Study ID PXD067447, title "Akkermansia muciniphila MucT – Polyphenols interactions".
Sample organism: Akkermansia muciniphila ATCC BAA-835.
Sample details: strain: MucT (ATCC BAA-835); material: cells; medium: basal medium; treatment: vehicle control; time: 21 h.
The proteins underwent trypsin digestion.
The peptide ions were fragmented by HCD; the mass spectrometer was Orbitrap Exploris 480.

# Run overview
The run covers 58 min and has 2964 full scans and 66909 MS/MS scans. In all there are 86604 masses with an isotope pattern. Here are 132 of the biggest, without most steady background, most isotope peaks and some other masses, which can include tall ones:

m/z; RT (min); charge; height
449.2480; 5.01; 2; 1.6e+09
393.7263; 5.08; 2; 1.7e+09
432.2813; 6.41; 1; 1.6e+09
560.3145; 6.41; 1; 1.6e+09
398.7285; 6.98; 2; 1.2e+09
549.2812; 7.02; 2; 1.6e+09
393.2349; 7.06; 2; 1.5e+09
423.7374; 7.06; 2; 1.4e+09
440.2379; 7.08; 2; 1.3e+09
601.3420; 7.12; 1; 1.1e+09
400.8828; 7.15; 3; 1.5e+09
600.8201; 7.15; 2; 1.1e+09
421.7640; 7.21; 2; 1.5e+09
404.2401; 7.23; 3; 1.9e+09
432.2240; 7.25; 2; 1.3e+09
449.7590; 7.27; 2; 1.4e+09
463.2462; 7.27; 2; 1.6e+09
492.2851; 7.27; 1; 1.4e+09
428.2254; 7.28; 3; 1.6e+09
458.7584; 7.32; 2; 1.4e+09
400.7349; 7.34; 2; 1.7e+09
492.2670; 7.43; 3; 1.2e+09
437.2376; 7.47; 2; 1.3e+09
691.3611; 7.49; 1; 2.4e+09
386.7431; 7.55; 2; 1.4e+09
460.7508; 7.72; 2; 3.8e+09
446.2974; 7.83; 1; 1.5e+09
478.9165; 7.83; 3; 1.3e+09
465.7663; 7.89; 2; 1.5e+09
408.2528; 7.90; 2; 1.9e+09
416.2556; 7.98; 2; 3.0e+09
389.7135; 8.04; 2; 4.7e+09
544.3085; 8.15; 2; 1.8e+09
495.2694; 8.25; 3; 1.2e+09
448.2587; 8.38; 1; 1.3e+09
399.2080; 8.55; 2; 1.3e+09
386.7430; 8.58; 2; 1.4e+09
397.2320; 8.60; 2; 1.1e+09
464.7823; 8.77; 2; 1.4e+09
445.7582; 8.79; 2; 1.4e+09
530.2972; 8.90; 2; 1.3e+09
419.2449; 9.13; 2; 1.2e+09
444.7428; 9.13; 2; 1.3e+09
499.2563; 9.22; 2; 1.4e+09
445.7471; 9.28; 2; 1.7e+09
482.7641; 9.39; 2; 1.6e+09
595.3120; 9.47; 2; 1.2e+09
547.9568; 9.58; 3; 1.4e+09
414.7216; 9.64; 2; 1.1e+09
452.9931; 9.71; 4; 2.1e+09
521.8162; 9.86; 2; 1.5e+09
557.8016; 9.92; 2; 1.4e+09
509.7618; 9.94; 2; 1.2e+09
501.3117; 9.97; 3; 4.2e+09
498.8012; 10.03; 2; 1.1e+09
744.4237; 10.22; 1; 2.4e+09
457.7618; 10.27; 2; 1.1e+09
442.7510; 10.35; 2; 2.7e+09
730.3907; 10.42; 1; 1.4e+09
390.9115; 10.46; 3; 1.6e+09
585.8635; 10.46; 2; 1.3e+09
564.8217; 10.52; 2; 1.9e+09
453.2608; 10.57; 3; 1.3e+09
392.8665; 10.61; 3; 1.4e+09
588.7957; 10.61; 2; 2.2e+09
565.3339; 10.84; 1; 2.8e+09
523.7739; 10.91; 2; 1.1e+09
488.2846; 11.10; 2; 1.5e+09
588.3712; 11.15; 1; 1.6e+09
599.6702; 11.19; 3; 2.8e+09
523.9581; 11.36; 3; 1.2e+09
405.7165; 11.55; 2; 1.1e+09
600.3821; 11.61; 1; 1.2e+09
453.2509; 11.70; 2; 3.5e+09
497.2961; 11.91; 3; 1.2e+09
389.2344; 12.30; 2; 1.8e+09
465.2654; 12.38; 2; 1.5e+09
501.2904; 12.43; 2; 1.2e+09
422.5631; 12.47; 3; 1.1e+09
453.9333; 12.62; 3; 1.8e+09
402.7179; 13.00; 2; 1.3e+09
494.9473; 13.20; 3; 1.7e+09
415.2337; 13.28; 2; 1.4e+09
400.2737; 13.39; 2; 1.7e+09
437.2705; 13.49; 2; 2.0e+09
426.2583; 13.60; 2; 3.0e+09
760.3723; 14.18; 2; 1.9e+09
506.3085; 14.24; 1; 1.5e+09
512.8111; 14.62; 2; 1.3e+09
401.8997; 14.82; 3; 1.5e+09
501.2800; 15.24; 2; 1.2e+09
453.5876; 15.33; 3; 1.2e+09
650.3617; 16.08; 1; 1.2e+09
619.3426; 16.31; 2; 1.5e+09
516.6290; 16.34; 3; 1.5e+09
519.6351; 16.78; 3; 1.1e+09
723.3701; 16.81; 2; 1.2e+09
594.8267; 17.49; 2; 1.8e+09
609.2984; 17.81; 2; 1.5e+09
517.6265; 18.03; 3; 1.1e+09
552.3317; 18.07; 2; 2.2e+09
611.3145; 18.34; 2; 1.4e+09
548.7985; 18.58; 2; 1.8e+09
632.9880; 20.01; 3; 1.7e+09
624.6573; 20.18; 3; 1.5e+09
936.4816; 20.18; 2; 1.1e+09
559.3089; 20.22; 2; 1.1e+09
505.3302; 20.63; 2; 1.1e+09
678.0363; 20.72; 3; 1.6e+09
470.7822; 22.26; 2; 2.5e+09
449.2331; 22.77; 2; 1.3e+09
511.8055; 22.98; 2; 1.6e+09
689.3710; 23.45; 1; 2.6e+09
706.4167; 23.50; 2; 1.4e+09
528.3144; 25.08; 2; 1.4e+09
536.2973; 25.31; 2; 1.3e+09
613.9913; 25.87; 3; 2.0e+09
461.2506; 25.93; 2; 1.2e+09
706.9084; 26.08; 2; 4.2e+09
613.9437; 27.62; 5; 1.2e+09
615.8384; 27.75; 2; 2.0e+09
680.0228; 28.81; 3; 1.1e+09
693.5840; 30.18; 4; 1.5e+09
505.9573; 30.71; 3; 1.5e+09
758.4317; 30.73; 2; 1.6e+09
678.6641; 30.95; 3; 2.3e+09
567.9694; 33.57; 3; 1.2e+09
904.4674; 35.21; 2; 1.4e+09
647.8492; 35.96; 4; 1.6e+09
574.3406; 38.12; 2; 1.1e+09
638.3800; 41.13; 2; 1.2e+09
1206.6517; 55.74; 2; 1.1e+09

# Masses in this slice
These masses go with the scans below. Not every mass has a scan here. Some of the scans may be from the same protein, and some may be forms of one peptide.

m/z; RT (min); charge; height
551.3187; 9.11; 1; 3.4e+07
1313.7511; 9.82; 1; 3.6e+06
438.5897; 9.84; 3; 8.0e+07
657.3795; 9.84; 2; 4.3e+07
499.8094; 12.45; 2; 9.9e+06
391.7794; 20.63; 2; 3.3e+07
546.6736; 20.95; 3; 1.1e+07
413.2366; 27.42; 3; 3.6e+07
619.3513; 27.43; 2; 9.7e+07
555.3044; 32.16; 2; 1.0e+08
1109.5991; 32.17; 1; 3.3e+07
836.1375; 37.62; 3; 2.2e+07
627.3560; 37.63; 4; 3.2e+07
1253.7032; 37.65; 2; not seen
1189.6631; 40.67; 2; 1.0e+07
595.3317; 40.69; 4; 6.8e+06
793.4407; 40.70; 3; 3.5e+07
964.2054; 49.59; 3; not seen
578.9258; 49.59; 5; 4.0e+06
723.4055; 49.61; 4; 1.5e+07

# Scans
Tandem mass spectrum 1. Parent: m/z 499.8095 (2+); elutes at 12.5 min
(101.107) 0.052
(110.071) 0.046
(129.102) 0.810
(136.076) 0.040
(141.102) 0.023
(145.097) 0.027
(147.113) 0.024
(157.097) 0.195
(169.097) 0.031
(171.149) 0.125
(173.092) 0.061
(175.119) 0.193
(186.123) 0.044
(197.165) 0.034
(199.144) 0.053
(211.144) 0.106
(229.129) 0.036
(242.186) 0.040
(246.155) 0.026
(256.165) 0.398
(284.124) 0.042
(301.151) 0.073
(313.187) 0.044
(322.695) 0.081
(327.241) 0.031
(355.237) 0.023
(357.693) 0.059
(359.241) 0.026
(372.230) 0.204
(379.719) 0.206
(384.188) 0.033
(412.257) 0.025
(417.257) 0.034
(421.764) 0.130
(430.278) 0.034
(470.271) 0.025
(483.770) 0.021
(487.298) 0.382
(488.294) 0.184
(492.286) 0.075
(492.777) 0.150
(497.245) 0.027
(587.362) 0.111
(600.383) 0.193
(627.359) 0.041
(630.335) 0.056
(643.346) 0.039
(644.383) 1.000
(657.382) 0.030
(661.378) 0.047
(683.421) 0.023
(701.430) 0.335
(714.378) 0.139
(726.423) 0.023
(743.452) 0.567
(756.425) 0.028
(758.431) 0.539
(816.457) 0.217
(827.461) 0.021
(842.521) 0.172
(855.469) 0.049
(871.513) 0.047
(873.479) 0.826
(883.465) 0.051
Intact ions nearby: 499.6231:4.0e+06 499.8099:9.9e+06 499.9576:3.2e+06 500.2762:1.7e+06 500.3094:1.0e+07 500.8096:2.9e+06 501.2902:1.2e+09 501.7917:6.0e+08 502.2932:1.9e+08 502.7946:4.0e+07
Candidates:
- GVVVGVANKR (0.99)
From: Enoyl-[acyl-carrier-protein] reductase [NADH] (Amuc_1642, B2UM18)
Annotated peaks: 175.119: y1; 417.257: y3; 488.294: y4; 587.362: y5; 644.383: y6; 322.695: y6++; 743.452: y7; 372.230: y7++; 842.521: y8; 421.764: y8++; 157.097: b2; 256.165: b3; 355.237: b4; 412.257: b5; 627.359: y6-NH3; 726.423: y7-NH3; 129.102: a2; 327.241: a4; 171.149: internal VV-CO; 199.144: internal VV; 101.107: immonium K

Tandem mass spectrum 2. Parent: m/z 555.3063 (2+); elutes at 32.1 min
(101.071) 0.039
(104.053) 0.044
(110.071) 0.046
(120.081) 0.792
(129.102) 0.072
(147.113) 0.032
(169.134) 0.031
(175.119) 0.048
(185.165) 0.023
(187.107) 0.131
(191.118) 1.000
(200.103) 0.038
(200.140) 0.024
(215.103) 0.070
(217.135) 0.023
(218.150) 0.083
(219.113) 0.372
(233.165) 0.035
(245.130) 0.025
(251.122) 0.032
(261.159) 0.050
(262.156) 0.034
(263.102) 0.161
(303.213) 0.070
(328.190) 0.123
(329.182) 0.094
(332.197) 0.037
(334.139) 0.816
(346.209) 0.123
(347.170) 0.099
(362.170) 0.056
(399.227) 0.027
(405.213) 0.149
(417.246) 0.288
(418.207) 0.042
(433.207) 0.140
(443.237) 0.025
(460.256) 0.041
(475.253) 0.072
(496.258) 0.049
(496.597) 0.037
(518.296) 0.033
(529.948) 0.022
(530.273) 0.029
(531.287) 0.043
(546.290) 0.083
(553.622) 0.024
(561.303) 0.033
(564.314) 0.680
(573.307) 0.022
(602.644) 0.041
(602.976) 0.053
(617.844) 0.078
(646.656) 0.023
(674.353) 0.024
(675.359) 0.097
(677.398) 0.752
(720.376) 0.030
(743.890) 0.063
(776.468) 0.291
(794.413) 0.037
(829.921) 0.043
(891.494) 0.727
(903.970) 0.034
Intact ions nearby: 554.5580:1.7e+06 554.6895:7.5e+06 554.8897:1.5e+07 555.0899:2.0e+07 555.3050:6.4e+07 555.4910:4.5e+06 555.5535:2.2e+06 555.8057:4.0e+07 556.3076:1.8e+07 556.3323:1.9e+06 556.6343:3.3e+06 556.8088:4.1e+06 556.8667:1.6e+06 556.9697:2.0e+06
Candidates:
- AFDVIFAQAK (0.99)
From: Large ribosomal subunit protein bL20 (rplT, B2ULJ1)
Annotated peaks: 147.113: y1; 218.150: y2; 346.209: y3; 417.246: y4; 564.314: y5; 677.398: y6; 776.468: y7; 891.494: y8; 219.113: b2; 334.139: b3; 433.207: b4; 546.290: b5; 129.102: y1-H2O; 200.140: y2-H2O; 329.182: y3-NH3; 191.118: a2; 405.213: a4; 518.296: a5; 187.107: internal DV-CO; 200.103: internal AQ; 215.103: internal DV; 233.165: internal IF-CO; 261.159: internal IF; 263.102: internal FD; 332.197: internal IFA; 347.170: internal FAQ; 362.170: internal FDV; 418.207: internal FAQA; 460.256: internal IFAQ; 475.253: internal FDVI; 101.071: immonium Q; 120.081: immonium F

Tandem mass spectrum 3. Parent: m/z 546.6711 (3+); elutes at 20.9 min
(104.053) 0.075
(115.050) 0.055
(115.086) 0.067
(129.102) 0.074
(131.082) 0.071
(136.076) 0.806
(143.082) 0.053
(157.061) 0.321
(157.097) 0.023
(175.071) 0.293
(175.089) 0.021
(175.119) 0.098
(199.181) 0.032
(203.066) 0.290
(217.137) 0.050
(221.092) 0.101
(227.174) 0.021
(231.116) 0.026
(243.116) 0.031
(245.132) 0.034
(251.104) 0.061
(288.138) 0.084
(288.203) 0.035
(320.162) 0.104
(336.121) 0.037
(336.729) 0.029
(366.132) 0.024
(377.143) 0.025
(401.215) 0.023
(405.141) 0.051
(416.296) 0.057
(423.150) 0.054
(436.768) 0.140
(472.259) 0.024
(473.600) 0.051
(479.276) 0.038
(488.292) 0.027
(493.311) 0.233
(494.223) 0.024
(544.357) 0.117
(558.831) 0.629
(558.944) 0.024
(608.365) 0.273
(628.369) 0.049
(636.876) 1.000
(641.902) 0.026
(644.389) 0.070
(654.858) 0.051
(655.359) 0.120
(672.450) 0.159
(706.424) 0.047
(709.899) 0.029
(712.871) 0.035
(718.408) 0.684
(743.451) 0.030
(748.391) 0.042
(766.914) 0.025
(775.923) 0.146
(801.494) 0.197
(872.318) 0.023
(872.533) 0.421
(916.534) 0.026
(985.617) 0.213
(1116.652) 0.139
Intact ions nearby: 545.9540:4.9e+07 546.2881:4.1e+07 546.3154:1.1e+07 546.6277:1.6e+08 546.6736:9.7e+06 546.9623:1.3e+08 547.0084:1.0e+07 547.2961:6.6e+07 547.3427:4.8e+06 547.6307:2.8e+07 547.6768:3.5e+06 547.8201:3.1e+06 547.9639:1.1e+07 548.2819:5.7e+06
Compared with scan 1, the neutral mass is about 639.39 Da heavier. The peaks in common include that scan's y1, y4, y6 and y7.
Candidates:
- LLEGKVGVVVGVANKR (0.90)
From: Enoyl-[acyl-carrier-protein] reductase [NADH] (Amuc_1642, B2UM18)
Annotated peaks: 175.119: y1; 488.292: y4; 644.389: y6; 743.451: y7; 641.902: y13++; 706.424: y14++; 227.174: b2; 199.181: a2
Likely interfering peptide: SDYGVMLAEKQKLR [z=3] - 203.066: b2; 288.203: y2; 366.132: b3; 416.296: y3; 423.150: b4; 544.357: y4; 672.450: y5; 801.494: y6; 872.533: y7; 985.617: y8; 1116.652: y9

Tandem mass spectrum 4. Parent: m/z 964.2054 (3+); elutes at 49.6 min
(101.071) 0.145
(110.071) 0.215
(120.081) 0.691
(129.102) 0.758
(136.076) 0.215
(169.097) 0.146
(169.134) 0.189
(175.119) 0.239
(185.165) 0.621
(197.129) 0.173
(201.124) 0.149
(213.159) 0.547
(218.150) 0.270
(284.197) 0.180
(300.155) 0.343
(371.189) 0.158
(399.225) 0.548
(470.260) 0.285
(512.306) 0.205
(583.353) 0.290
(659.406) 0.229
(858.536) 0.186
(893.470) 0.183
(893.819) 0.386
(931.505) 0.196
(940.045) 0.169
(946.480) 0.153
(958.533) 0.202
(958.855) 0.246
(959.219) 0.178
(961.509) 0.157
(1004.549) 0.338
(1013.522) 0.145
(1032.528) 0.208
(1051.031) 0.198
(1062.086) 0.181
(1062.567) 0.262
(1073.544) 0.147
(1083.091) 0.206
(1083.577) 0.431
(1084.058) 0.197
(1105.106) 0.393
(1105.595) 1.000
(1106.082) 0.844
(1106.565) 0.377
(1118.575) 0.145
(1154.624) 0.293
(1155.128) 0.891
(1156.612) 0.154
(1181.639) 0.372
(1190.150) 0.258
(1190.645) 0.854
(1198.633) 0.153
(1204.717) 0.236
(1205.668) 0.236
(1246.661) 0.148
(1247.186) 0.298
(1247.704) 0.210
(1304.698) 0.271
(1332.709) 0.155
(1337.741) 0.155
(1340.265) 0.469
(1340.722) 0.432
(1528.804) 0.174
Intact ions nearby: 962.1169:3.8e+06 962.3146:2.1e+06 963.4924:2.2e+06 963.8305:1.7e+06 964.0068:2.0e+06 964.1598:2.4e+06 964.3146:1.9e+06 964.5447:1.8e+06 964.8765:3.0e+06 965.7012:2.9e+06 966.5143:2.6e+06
Candidates:
- VLADLAVSDEKAFDVIFAQAKKAIEAK (0.90)
From: Large ribosomal subunit protein bL20 (rplT, B2ULJ1)
Annotated peaks: 218.150: y2; 659.406: y6; 858.536: y8; 1204.717: y11; 1105.106: y20++; 1154.624: y21++; 1190.150: y22++; 213.159: b2; 284.197: b3; 399.225: b4; 512.306: b5; 583.353: b6; 1013.522: b10; 129.102: y1-H2O; 201.124: y2-NH3; 1181.639: y22-NH3++; 185.165: a2; 958.533: precursor-NH3+++; 300.155: internal LAD; 101.071: immonium Q; 120.081: immonium F

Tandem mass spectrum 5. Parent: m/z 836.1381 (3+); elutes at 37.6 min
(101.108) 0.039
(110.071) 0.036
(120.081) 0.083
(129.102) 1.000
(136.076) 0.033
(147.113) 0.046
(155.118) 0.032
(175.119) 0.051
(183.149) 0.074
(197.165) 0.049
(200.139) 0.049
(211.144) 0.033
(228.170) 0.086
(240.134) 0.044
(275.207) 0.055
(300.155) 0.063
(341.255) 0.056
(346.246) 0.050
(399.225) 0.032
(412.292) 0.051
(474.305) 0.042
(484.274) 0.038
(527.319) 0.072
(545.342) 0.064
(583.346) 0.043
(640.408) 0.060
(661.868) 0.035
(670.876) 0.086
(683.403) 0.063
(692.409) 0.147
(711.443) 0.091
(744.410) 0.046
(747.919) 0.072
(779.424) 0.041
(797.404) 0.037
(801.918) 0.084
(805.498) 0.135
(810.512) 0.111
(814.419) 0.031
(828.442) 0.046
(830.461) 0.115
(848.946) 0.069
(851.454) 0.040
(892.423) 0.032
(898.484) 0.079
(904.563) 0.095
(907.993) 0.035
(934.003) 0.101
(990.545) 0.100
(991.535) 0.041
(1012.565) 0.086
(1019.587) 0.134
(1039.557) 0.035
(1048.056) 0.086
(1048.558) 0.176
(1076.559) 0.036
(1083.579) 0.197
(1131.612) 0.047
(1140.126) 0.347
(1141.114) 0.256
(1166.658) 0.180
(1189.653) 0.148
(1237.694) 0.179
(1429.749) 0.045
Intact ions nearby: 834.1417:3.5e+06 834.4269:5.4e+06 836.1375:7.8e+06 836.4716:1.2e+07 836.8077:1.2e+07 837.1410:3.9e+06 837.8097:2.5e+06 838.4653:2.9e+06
Candidates:
- KVLADLAVSDEKAFDVIFAQAKK (0.99)
From: Large ribosomal subunit protein bL20 (rplT, B2ULJ1)
Annotated peaks: 147.113: y1; 275.207: y2; 346.246: y3; 474.305: y4; 545.342: y5; 692.409: y6; 805.498: y7; 904.563: y8; 1019.587: y9; 1166.658: y10; 1237.694: y11; 683.403: y12++; 747.919: y13++; 848.946: y15++; 898.484: y16++; 934.003: y17++; 990.545: y18++; 1048.056: y19++; 1083.579: y20++; 1140.126: y21++; 1189.653: y22++; 228.170: b2; 341.255: b3; 412.292: b4; 527.319: b5; 640.408: b6; 711.443: b7; 810.512: b8; 1012.565: b10; 670.876: b13++; 744.410: b14++; 801.918: b15++; 851.454: b16++; 907.993: b17++; 129.102: y1-H2O; 1039.557: y19-NH3++; 1131.612: y21-NH3++; 211.144: b2-NH3; 661.868: b13-H2O++; 101.108: a1; 830.461: precursor-NH3+++; 200.139: internal KA; 300.155: internal LAD; 399.225: internal VLAD; 120.081: immonium F; 1048.558: y19++ isotope

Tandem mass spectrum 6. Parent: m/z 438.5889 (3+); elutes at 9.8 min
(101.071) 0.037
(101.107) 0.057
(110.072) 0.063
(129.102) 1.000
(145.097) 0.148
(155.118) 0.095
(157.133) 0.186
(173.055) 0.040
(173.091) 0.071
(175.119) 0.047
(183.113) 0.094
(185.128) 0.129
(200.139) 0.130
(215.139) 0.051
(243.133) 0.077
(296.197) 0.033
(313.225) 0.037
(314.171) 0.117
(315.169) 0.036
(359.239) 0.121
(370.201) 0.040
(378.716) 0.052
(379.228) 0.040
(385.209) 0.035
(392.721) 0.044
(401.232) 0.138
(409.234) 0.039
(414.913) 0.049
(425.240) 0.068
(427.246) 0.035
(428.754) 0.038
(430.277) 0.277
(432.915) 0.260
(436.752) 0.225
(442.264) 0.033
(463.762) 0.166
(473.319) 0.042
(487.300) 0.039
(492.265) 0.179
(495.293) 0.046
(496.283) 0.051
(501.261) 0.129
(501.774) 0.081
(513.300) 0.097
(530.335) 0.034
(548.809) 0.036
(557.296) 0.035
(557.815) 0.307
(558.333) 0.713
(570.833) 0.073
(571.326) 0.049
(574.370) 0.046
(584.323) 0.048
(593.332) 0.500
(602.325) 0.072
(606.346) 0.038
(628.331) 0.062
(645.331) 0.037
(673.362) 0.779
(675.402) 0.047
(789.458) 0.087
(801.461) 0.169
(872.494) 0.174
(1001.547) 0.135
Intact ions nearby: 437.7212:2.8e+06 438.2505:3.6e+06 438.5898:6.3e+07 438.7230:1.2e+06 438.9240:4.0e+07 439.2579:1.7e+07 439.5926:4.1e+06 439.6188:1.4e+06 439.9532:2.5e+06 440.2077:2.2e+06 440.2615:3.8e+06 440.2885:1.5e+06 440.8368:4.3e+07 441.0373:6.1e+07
Candidates:
- KAIEAKDGAALRA (0.99)
From: Large ribosomal subunit protein bL20 (rplT, B2ULJ1)
Annotated peaks: 359.239: y3; 430.277: y4; 558.333: y6; 673.362: y7; 801.461: y8; 401.232: y8++; 872.494: y9; 436.752: y9++; 1001.547: y10; 557.815: y11++; 593.332: y12++; 200.139: b2; 313.225: b3; 442.264: b4; 513.300: b5; 378.716: b7++; 392.721: y8-NH3++; 492.265: y10-H2O++; 548.809: y11-H2O++; 584.323: y12-H2O++; 183.113: b2-NH3; 296.197: b3-NH3; 425.240: b4-NH3; 495.293: b5-H2O; 496.283: b5-NH3; 370.201: b7-NH3++; 101.107: a1; 432.915: precursor-NH3+++; 157.133: internal AI-CO; 173.055: internal DG; 185.128: internal AI; 215.139: internal IE-CO; 243.133: internal IE; 314.171: internal AIE; 385.209: internal AIEA

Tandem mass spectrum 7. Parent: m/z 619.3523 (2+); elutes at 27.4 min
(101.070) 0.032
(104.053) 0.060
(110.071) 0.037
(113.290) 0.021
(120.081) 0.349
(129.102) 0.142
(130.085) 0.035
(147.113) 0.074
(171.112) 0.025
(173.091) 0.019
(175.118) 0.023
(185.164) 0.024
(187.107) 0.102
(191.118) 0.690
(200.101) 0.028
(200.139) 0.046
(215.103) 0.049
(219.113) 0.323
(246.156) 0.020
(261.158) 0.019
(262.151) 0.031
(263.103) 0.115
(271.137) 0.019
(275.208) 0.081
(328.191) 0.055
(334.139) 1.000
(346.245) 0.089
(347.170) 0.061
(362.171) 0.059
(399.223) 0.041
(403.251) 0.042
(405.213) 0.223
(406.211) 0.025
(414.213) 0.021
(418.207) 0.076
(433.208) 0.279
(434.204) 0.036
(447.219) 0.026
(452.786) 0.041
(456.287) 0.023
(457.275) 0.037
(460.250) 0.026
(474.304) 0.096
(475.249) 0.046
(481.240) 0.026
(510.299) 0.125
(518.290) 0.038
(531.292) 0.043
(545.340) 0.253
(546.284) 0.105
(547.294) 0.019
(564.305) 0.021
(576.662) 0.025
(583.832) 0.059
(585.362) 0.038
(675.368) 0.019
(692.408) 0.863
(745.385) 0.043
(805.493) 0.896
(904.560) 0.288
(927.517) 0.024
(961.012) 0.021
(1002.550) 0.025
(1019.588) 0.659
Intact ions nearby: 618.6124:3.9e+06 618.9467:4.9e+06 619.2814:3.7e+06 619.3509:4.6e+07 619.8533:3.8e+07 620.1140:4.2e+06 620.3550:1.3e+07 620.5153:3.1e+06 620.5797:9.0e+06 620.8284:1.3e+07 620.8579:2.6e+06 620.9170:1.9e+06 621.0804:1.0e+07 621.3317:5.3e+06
Compared with scan 2, the neutral mass is about 128.09 Da heavier. The peaks in common include that scan's b2, b3, b4 and y1. Moved by the same mass: that scan's y2 to 346.245 (y3 here), y3 to 474.304 (y4 here), y4 to 545.340 (y5 here), y5 to 692.408 (y6 here), y6 to 805.493 (y7 here).
Candidates:
- AFDVIFAQAKK (0.99)
From: Large ribosomal subunit protein bL20 (rplT, B2ULJ1)
Annotated peaks: 147.113: y1; 275.208: y2; 346.245: y3; 474.304: y4; 545.340: y5; 692.408: y6; 805.493: y7; 403.251: y7++; 904.560: y8; 452.786: y8++; 1019.588: y9; 510.299: y9++; 583.832: y10++; 219.113: b2; 334.139: b3; 433.208: b4; 129.102: y1-H2O; 130.085: y1-NH3; 457.275: y4-NH3; 191.118: a2; 405.213: a4; 187.107: internal DV-CO; 200.101: internal AQ; 200.139: internal AK; 215.103: internal DV; 261.158: internal IF; 263.103: internal FD; 271.137: internal AQA; 347.170: internal FAQ; 362.171: internal FDV; 418.207: internal FAQA; 101.070: immonium Q; 120.081: immonium F

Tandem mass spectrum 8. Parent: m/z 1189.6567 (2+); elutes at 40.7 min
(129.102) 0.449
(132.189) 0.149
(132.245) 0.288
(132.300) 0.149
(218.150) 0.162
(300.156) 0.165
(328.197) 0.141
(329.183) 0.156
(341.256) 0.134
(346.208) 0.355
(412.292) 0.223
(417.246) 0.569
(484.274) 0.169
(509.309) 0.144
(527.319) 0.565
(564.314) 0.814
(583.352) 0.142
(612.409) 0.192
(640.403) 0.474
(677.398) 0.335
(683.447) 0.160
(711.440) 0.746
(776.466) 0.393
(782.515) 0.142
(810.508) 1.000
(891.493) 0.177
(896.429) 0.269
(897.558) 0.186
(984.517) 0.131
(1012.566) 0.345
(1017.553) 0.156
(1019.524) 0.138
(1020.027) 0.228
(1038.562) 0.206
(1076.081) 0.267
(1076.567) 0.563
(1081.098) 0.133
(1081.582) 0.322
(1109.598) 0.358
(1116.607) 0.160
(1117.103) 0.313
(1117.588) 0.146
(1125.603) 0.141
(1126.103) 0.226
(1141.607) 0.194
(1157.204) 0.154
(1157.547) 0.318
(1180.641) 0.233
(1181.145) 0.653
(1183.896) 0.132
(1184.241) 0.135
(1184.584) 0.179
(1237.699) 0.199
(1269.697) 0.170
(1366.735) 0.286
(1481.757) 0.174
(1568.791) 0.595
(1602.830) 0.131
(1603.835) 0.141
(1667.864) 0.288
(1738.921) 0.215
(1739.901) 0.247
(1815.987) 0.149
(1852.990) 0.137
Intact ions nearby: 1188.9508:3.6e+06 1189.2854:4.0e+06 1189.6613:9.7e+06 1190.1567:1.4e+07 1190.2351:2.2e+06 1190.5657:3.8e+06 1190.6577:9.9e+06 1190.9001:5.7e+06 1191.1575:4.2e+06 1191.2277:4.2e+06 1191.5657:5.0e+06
Relative to scan 5, the neutral mass is about 128.09 Da lighter. The peaks in common include that scan's b3, b4, b5, b6, b7, b8 and b10. Moved by the same mass: that scan's y3 to 218.150 (y2 here), y4 to 346.208 (y3 here), y5 to 417.246 (y4 here), y6 to 564.314 (y5 here), y7 to 677.398 (y6 here).
Candidates:
- KVLADLAVSDEKAFDVIFAQAK (0.99)
From: Large ribosomal subunit protein bL20 (rplT, B2ULJ1)
Annotated peaks: 218.150: y2; 346.208: y3; 417.246: y4; 564.314: y5; 677.398: y6; 776.466: y7; 891.493: y8; 1038.562: y9; 1109.598: y10; 1237.699: y11; 1366.735: y12; 1481.757: y13; 1568.791: y14; 1667.864: y15; 1019.524: y19++; 1125.603: y21++; 341.256: b3; 412.292: b4; 527.319: b5; 640.403: b6; 711.440: b7; 810.508: b8; 1012.566: b10; 1141.607: b11; 1269.697: b12; 1602.830: b15; 1116.607: b21++; 129.102: y1-H2O; 328.197: y3-H2O; 329.183: y3-NH3; 509.309: b5-H2O; 612.409: a6; 683.447: a7; 782.515: a8; 1180.641: precursor-H2O++; 1181.145: precursor-NH3++; 300.156: internal LAD; 1020.027: y19++ isotope; 1117.103: b21++ isotope; 1126.103: y21++ isotope; 1603.835: b15 isotope

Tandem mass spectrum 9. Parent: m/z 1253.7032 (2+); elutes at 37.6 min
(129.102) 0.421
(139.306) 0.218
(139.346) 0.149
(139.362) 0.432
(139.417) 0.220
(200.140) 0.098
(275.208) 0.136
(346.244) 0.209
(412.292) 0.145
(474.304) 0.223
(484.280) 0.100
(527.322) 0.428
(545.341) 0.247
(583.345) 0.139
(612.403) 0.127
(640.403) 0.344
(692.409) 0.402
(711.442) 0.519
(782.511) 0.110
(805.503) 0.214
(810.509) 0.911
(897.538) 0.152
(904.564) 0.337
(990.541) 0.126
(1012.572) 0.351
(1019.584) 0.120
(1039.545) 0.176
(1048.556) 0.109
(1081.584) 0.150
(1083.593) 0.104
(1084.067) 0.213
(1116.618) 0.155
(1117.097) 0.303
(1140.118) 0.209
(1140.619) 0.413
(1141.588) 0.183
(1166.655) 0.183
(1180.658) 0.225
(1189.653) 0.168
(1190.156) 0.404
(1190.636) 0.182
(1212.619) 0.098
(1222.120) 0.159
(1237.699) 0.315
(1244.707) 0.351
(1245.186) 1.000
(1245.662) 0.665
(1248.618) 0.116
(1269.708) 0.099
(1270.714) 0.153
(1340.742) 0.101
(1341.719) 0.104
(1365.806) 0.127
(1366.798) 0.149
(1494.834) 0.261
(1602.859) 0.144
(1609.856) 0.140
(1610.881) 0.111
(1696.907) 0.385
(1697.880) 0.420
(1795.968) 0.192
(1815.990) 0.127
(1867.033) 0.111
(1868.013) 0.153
Same neutral mass as scan 5, in a different charge state and at about the same time. Shared peaks include scan 5's y8, y9, y10, y11, y18++, y20++, y21++ and y22++.
Candidates:
- KVLADLAVSDEKAFDVIFAQAKK (0.99)
From: Large ribosomal subunit protein bL20 (rplT, B2ULJ1)
Annotated peaks: 275.208: y2; 346.244: y3; 474.304: y4; 545.341: y5; 692.409: y6; 805.503: y7; 904.564: y8; 1019.584: y9; 1166.655: y10; 1237.699: y11; 1365.806: y12; 1494.834: y13; 1609.856: y14; 1696.907: y15; 1795.968: y16; 1867.033: y17; 990.541: y18++; 1083.593: y20++; 1140.118: y21++; 1189.653: y22++; 412.292: b4; 527.322: b5; 640.403: b6; 711.442: b7; 810.509: b8; 897.538: b9; 1012.572: b10; 1269.708: b12; 1340.742: b13; 1602.859: b15; 1116.618: b21++; 1180.658: b22++; 129.102: y1-H2O; 1039.545: y19-NH3++; 782.511: a8; 1244.707: precursor-H2O++; 1245.186: precursor-NH3++; 200.140: internal KA; 1140.619: y21++ isotope; 1190.156: y22++ isotope; 1270.714: b12 isotope; 1366.798: y12 isotope

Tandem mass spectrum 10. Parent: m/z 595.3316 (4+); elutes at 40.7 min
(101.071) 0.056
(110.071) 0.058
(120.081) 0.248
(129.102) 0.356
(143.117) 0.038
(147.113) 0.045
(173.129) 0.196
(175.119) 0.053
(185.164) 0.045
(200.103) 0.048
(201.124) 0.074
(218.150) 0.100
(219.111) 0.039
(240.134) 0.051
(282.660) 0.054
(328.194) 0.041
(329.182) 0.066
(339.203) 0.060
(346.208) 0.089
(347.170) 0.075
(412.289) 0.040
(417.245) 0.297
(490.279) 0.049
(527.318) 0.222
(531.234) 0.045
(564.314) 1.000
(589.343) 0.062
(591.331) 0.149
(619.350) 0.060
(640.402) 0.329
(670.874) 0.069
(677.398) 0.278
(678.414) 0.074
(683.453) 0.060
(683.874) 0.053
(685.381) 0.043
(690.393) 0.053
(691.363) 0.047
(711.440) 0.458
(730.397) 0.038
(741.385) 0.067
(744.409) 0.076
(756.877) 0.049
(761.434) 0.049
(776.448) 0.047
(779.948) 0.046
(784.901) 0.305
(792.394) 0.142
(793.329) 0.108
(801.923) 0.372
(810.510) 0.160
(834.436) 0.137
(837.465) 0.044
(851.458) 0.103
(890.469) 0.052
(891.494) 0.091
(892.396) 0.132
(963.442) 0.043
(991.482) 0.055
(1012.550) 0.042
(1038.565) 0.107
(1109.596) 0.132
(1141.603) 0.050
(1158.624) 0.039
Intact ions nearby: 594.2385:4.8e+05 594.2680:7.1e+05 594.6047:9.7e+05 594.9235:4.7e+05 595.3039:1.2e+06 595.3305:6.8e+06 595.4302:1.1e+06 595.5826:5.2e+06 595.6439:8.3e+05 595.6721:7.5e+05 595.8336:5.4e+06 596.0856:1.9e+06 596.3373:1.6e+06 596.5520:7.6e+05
The same neutral mass as scan 8, in a different charge state and at about the same time. Recurring here: that scan's y2, y3, y4, y5, y6, y8, y9 and y10.
Candidates:
- KVLADLAVSDEKAFDVIFAQAK (0.99)
From: Large ribosomal subunit protein bL20 (rplT, B2ULJ1)
Annotated peaks: 147.113: y1; 218.150: y2; 346.208: y3; 417.245: y4; 564.314: y5; 282.660: y5++; 677.398: y6; 339.203: y6++; 891.494: y8; 1038.565: y9; 1109.596: y10; 619.350: y11++; 683.874: y12++; 741.385: y13++; 784.901: y14++; 834.436: y15++; 412.289: b4; 527.318: b5; 640.402: b6; 711.440: b7; 810.510: b8; 1141.603: b11; 670.874: b13++; 744.409: b14++; 801.923: b15++; 851.458: b16++; 129.102: y1-H2O; 201.124: y2-NH3; 329.182: y3-NH3; 200.103: internal AQ; 219.111: internal AF; 347.170: internal FAQ; 101.071: immonium Q; 120.081: immonium F

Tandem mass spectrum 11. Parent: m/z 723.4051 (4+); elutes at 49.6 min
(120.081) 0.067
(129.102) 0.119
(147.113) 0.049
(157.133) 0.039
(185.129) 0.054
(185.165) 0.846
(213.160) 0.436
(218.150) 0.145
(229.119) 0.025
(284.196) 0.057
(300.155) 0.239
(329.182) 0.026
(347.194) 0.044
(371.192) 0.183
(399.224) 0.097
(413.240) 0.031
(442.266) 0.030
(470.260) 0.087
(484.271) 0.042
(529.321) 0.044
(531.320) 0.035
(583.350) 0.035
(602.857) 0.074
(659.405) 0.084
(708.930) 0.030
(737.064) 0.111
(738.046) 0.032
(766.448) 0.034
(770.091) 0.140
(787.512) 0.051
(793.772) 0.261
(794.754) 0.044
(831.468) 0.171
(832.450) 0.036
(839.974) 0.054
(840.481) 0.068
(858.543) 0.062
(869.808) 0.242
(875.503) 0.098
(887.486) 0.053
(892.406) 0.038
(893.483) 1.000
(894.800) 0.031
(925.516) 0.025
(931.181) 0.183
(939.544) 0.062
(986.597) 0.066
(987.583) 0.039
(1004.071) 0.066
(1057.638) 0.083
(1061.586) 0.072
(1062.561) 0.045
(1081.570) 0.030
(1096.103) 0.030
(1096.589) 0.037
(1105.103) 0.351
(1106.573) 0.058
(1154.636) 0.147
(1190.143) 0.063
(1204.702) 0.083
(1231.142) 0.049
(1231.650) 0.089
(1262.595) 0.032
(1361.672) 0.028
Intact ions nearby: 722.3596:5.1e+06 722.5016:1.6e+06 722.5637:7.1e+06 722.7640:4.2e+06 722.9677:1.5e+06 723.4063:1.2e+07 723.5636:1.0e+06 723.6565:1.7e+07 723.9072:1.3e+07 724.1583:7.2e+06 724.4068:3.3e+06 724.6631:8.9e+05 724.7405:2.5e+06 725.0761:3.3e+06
The same neutral mass as scan 4, in a different charge state and at about the same time. Recurring here: scan 4's b6, y2, y6, y8, y11, y20++, y21++ and y22++.
Candidates:
- VLADLAVSDEKAFDVIFAQAKKAIEAK (0.99)
From: Large ribosomal subunit protein bL20 (rplT, B2ULJ1)
Annotated peaks: 147.113: y1; 218.150: y2; 347.194: y3; 531.320: y5; 659.405: y6; 787.512: y7; 858.543: y8; 986.597: y9; 1057.638: y10; 529.321: y10++; 1204.702: y11; 602.857: y11++; 708.930: y13++; 766.448: y14++; 839.974: y15++; 875.503: y16++; 939.544: y17++; 1004.071: y18++; 1061.586: y19++; 1105.103: y20++; 737.064: y20+++; 1154.636: y21++; 770.091: y21+++; 1190.143: y22++; 793.772: y22+++; 831.468: y23+++; 869.808: y24+++; 893.483: y25+++; 931.181: y26+++; 213.160: b2; 284.196: b3; 399.224: b4; 583.350: b6; 129.102: y1-H2O; 329.182: y3-H2O; 442.266: y4-H2O; 1096.103: y20-H2O++; 1096.589: y20-NH3++; 185.165: a2; 157.133: internal LA-CO; 185.129: internal LA; 229.119: internal DL; 300.155: internal LAD; 371.192: internal ADLA; 413.240: internal LADL; 120.081: immonium F; 840.481: y15++ isotope

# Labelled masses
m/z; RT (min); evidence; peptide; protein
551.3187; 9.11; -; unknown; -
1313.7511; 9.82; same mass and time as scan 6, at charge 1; KAIEAKDGAALRA; rplT
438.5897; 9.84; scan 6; KAIEAKDGAALRA; rplT
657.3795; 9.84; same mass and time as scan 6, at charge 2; KAIEAKDGAALRA; rplT
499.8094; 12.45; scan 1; GVVVGVANKR; Enoyl-[acyl-carrier-protein] reductase [NADH] (B2UM18)
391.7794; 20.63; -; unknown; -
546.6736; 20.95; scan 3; LLEGKVGVVVGVANKR; Enoyl-[acyl-carrier-protein] reductase [NADH] (B2UM18)
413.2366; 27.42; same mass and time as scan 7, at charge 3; AFDVIFAQAKK; rplT
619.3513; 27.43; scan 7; AFDVIFAQAKK; rplT
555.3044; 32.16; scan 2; AFDVIFAQAK; rplT
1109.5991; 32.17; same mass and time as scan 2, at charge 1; AFDVIFAQAK; rplT
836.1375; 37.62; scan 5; KVLADLAVSDEKAFDVIFAQAKK; rplT
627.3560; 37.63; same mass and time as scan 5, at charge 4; KVLADLAVSDEKAFDVIFAQAKK; rplT
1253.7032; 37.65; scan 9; KVLADLAVSDEKAFDVIFAQAKK; rplT
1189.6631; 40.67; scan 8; KVLADLAVSDEKAFDVIFAQAK; rplT
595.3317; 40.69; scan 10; KVLADLAVSDEKAFDVIFAQAK; rplT
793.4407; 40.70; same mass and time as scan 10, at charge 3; KVLADLAVSDEKAFDVIFAQAK; rplT
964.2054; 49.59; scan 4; VLADLAVSDEKAFDVIFAQAKKAIEAK; rplT
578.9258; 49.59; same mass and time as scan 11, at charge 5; VLADLAVSDEKAFDVIFAQAKKAIEAK; rplT
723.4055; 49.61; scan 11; VLADLAVSDEKAFDVIFAQAKKAIEAK; rplT

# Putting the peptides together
- Scans 1 and 3: 2 peptides of Enoyl-[acyl-carrier-protein] reductase [NADH] (Amuc_1642, B2UM18). These scans cover residues 5-20 of its 260 residues.
- Scans 2, 4, 5, 6, 7, 8, 9, 10 and 11: 6 peptides of Large ribosomal subunit protein bL20 (rplT, B2ULJ1). These scans cover residues 93-127 of its 127 residues.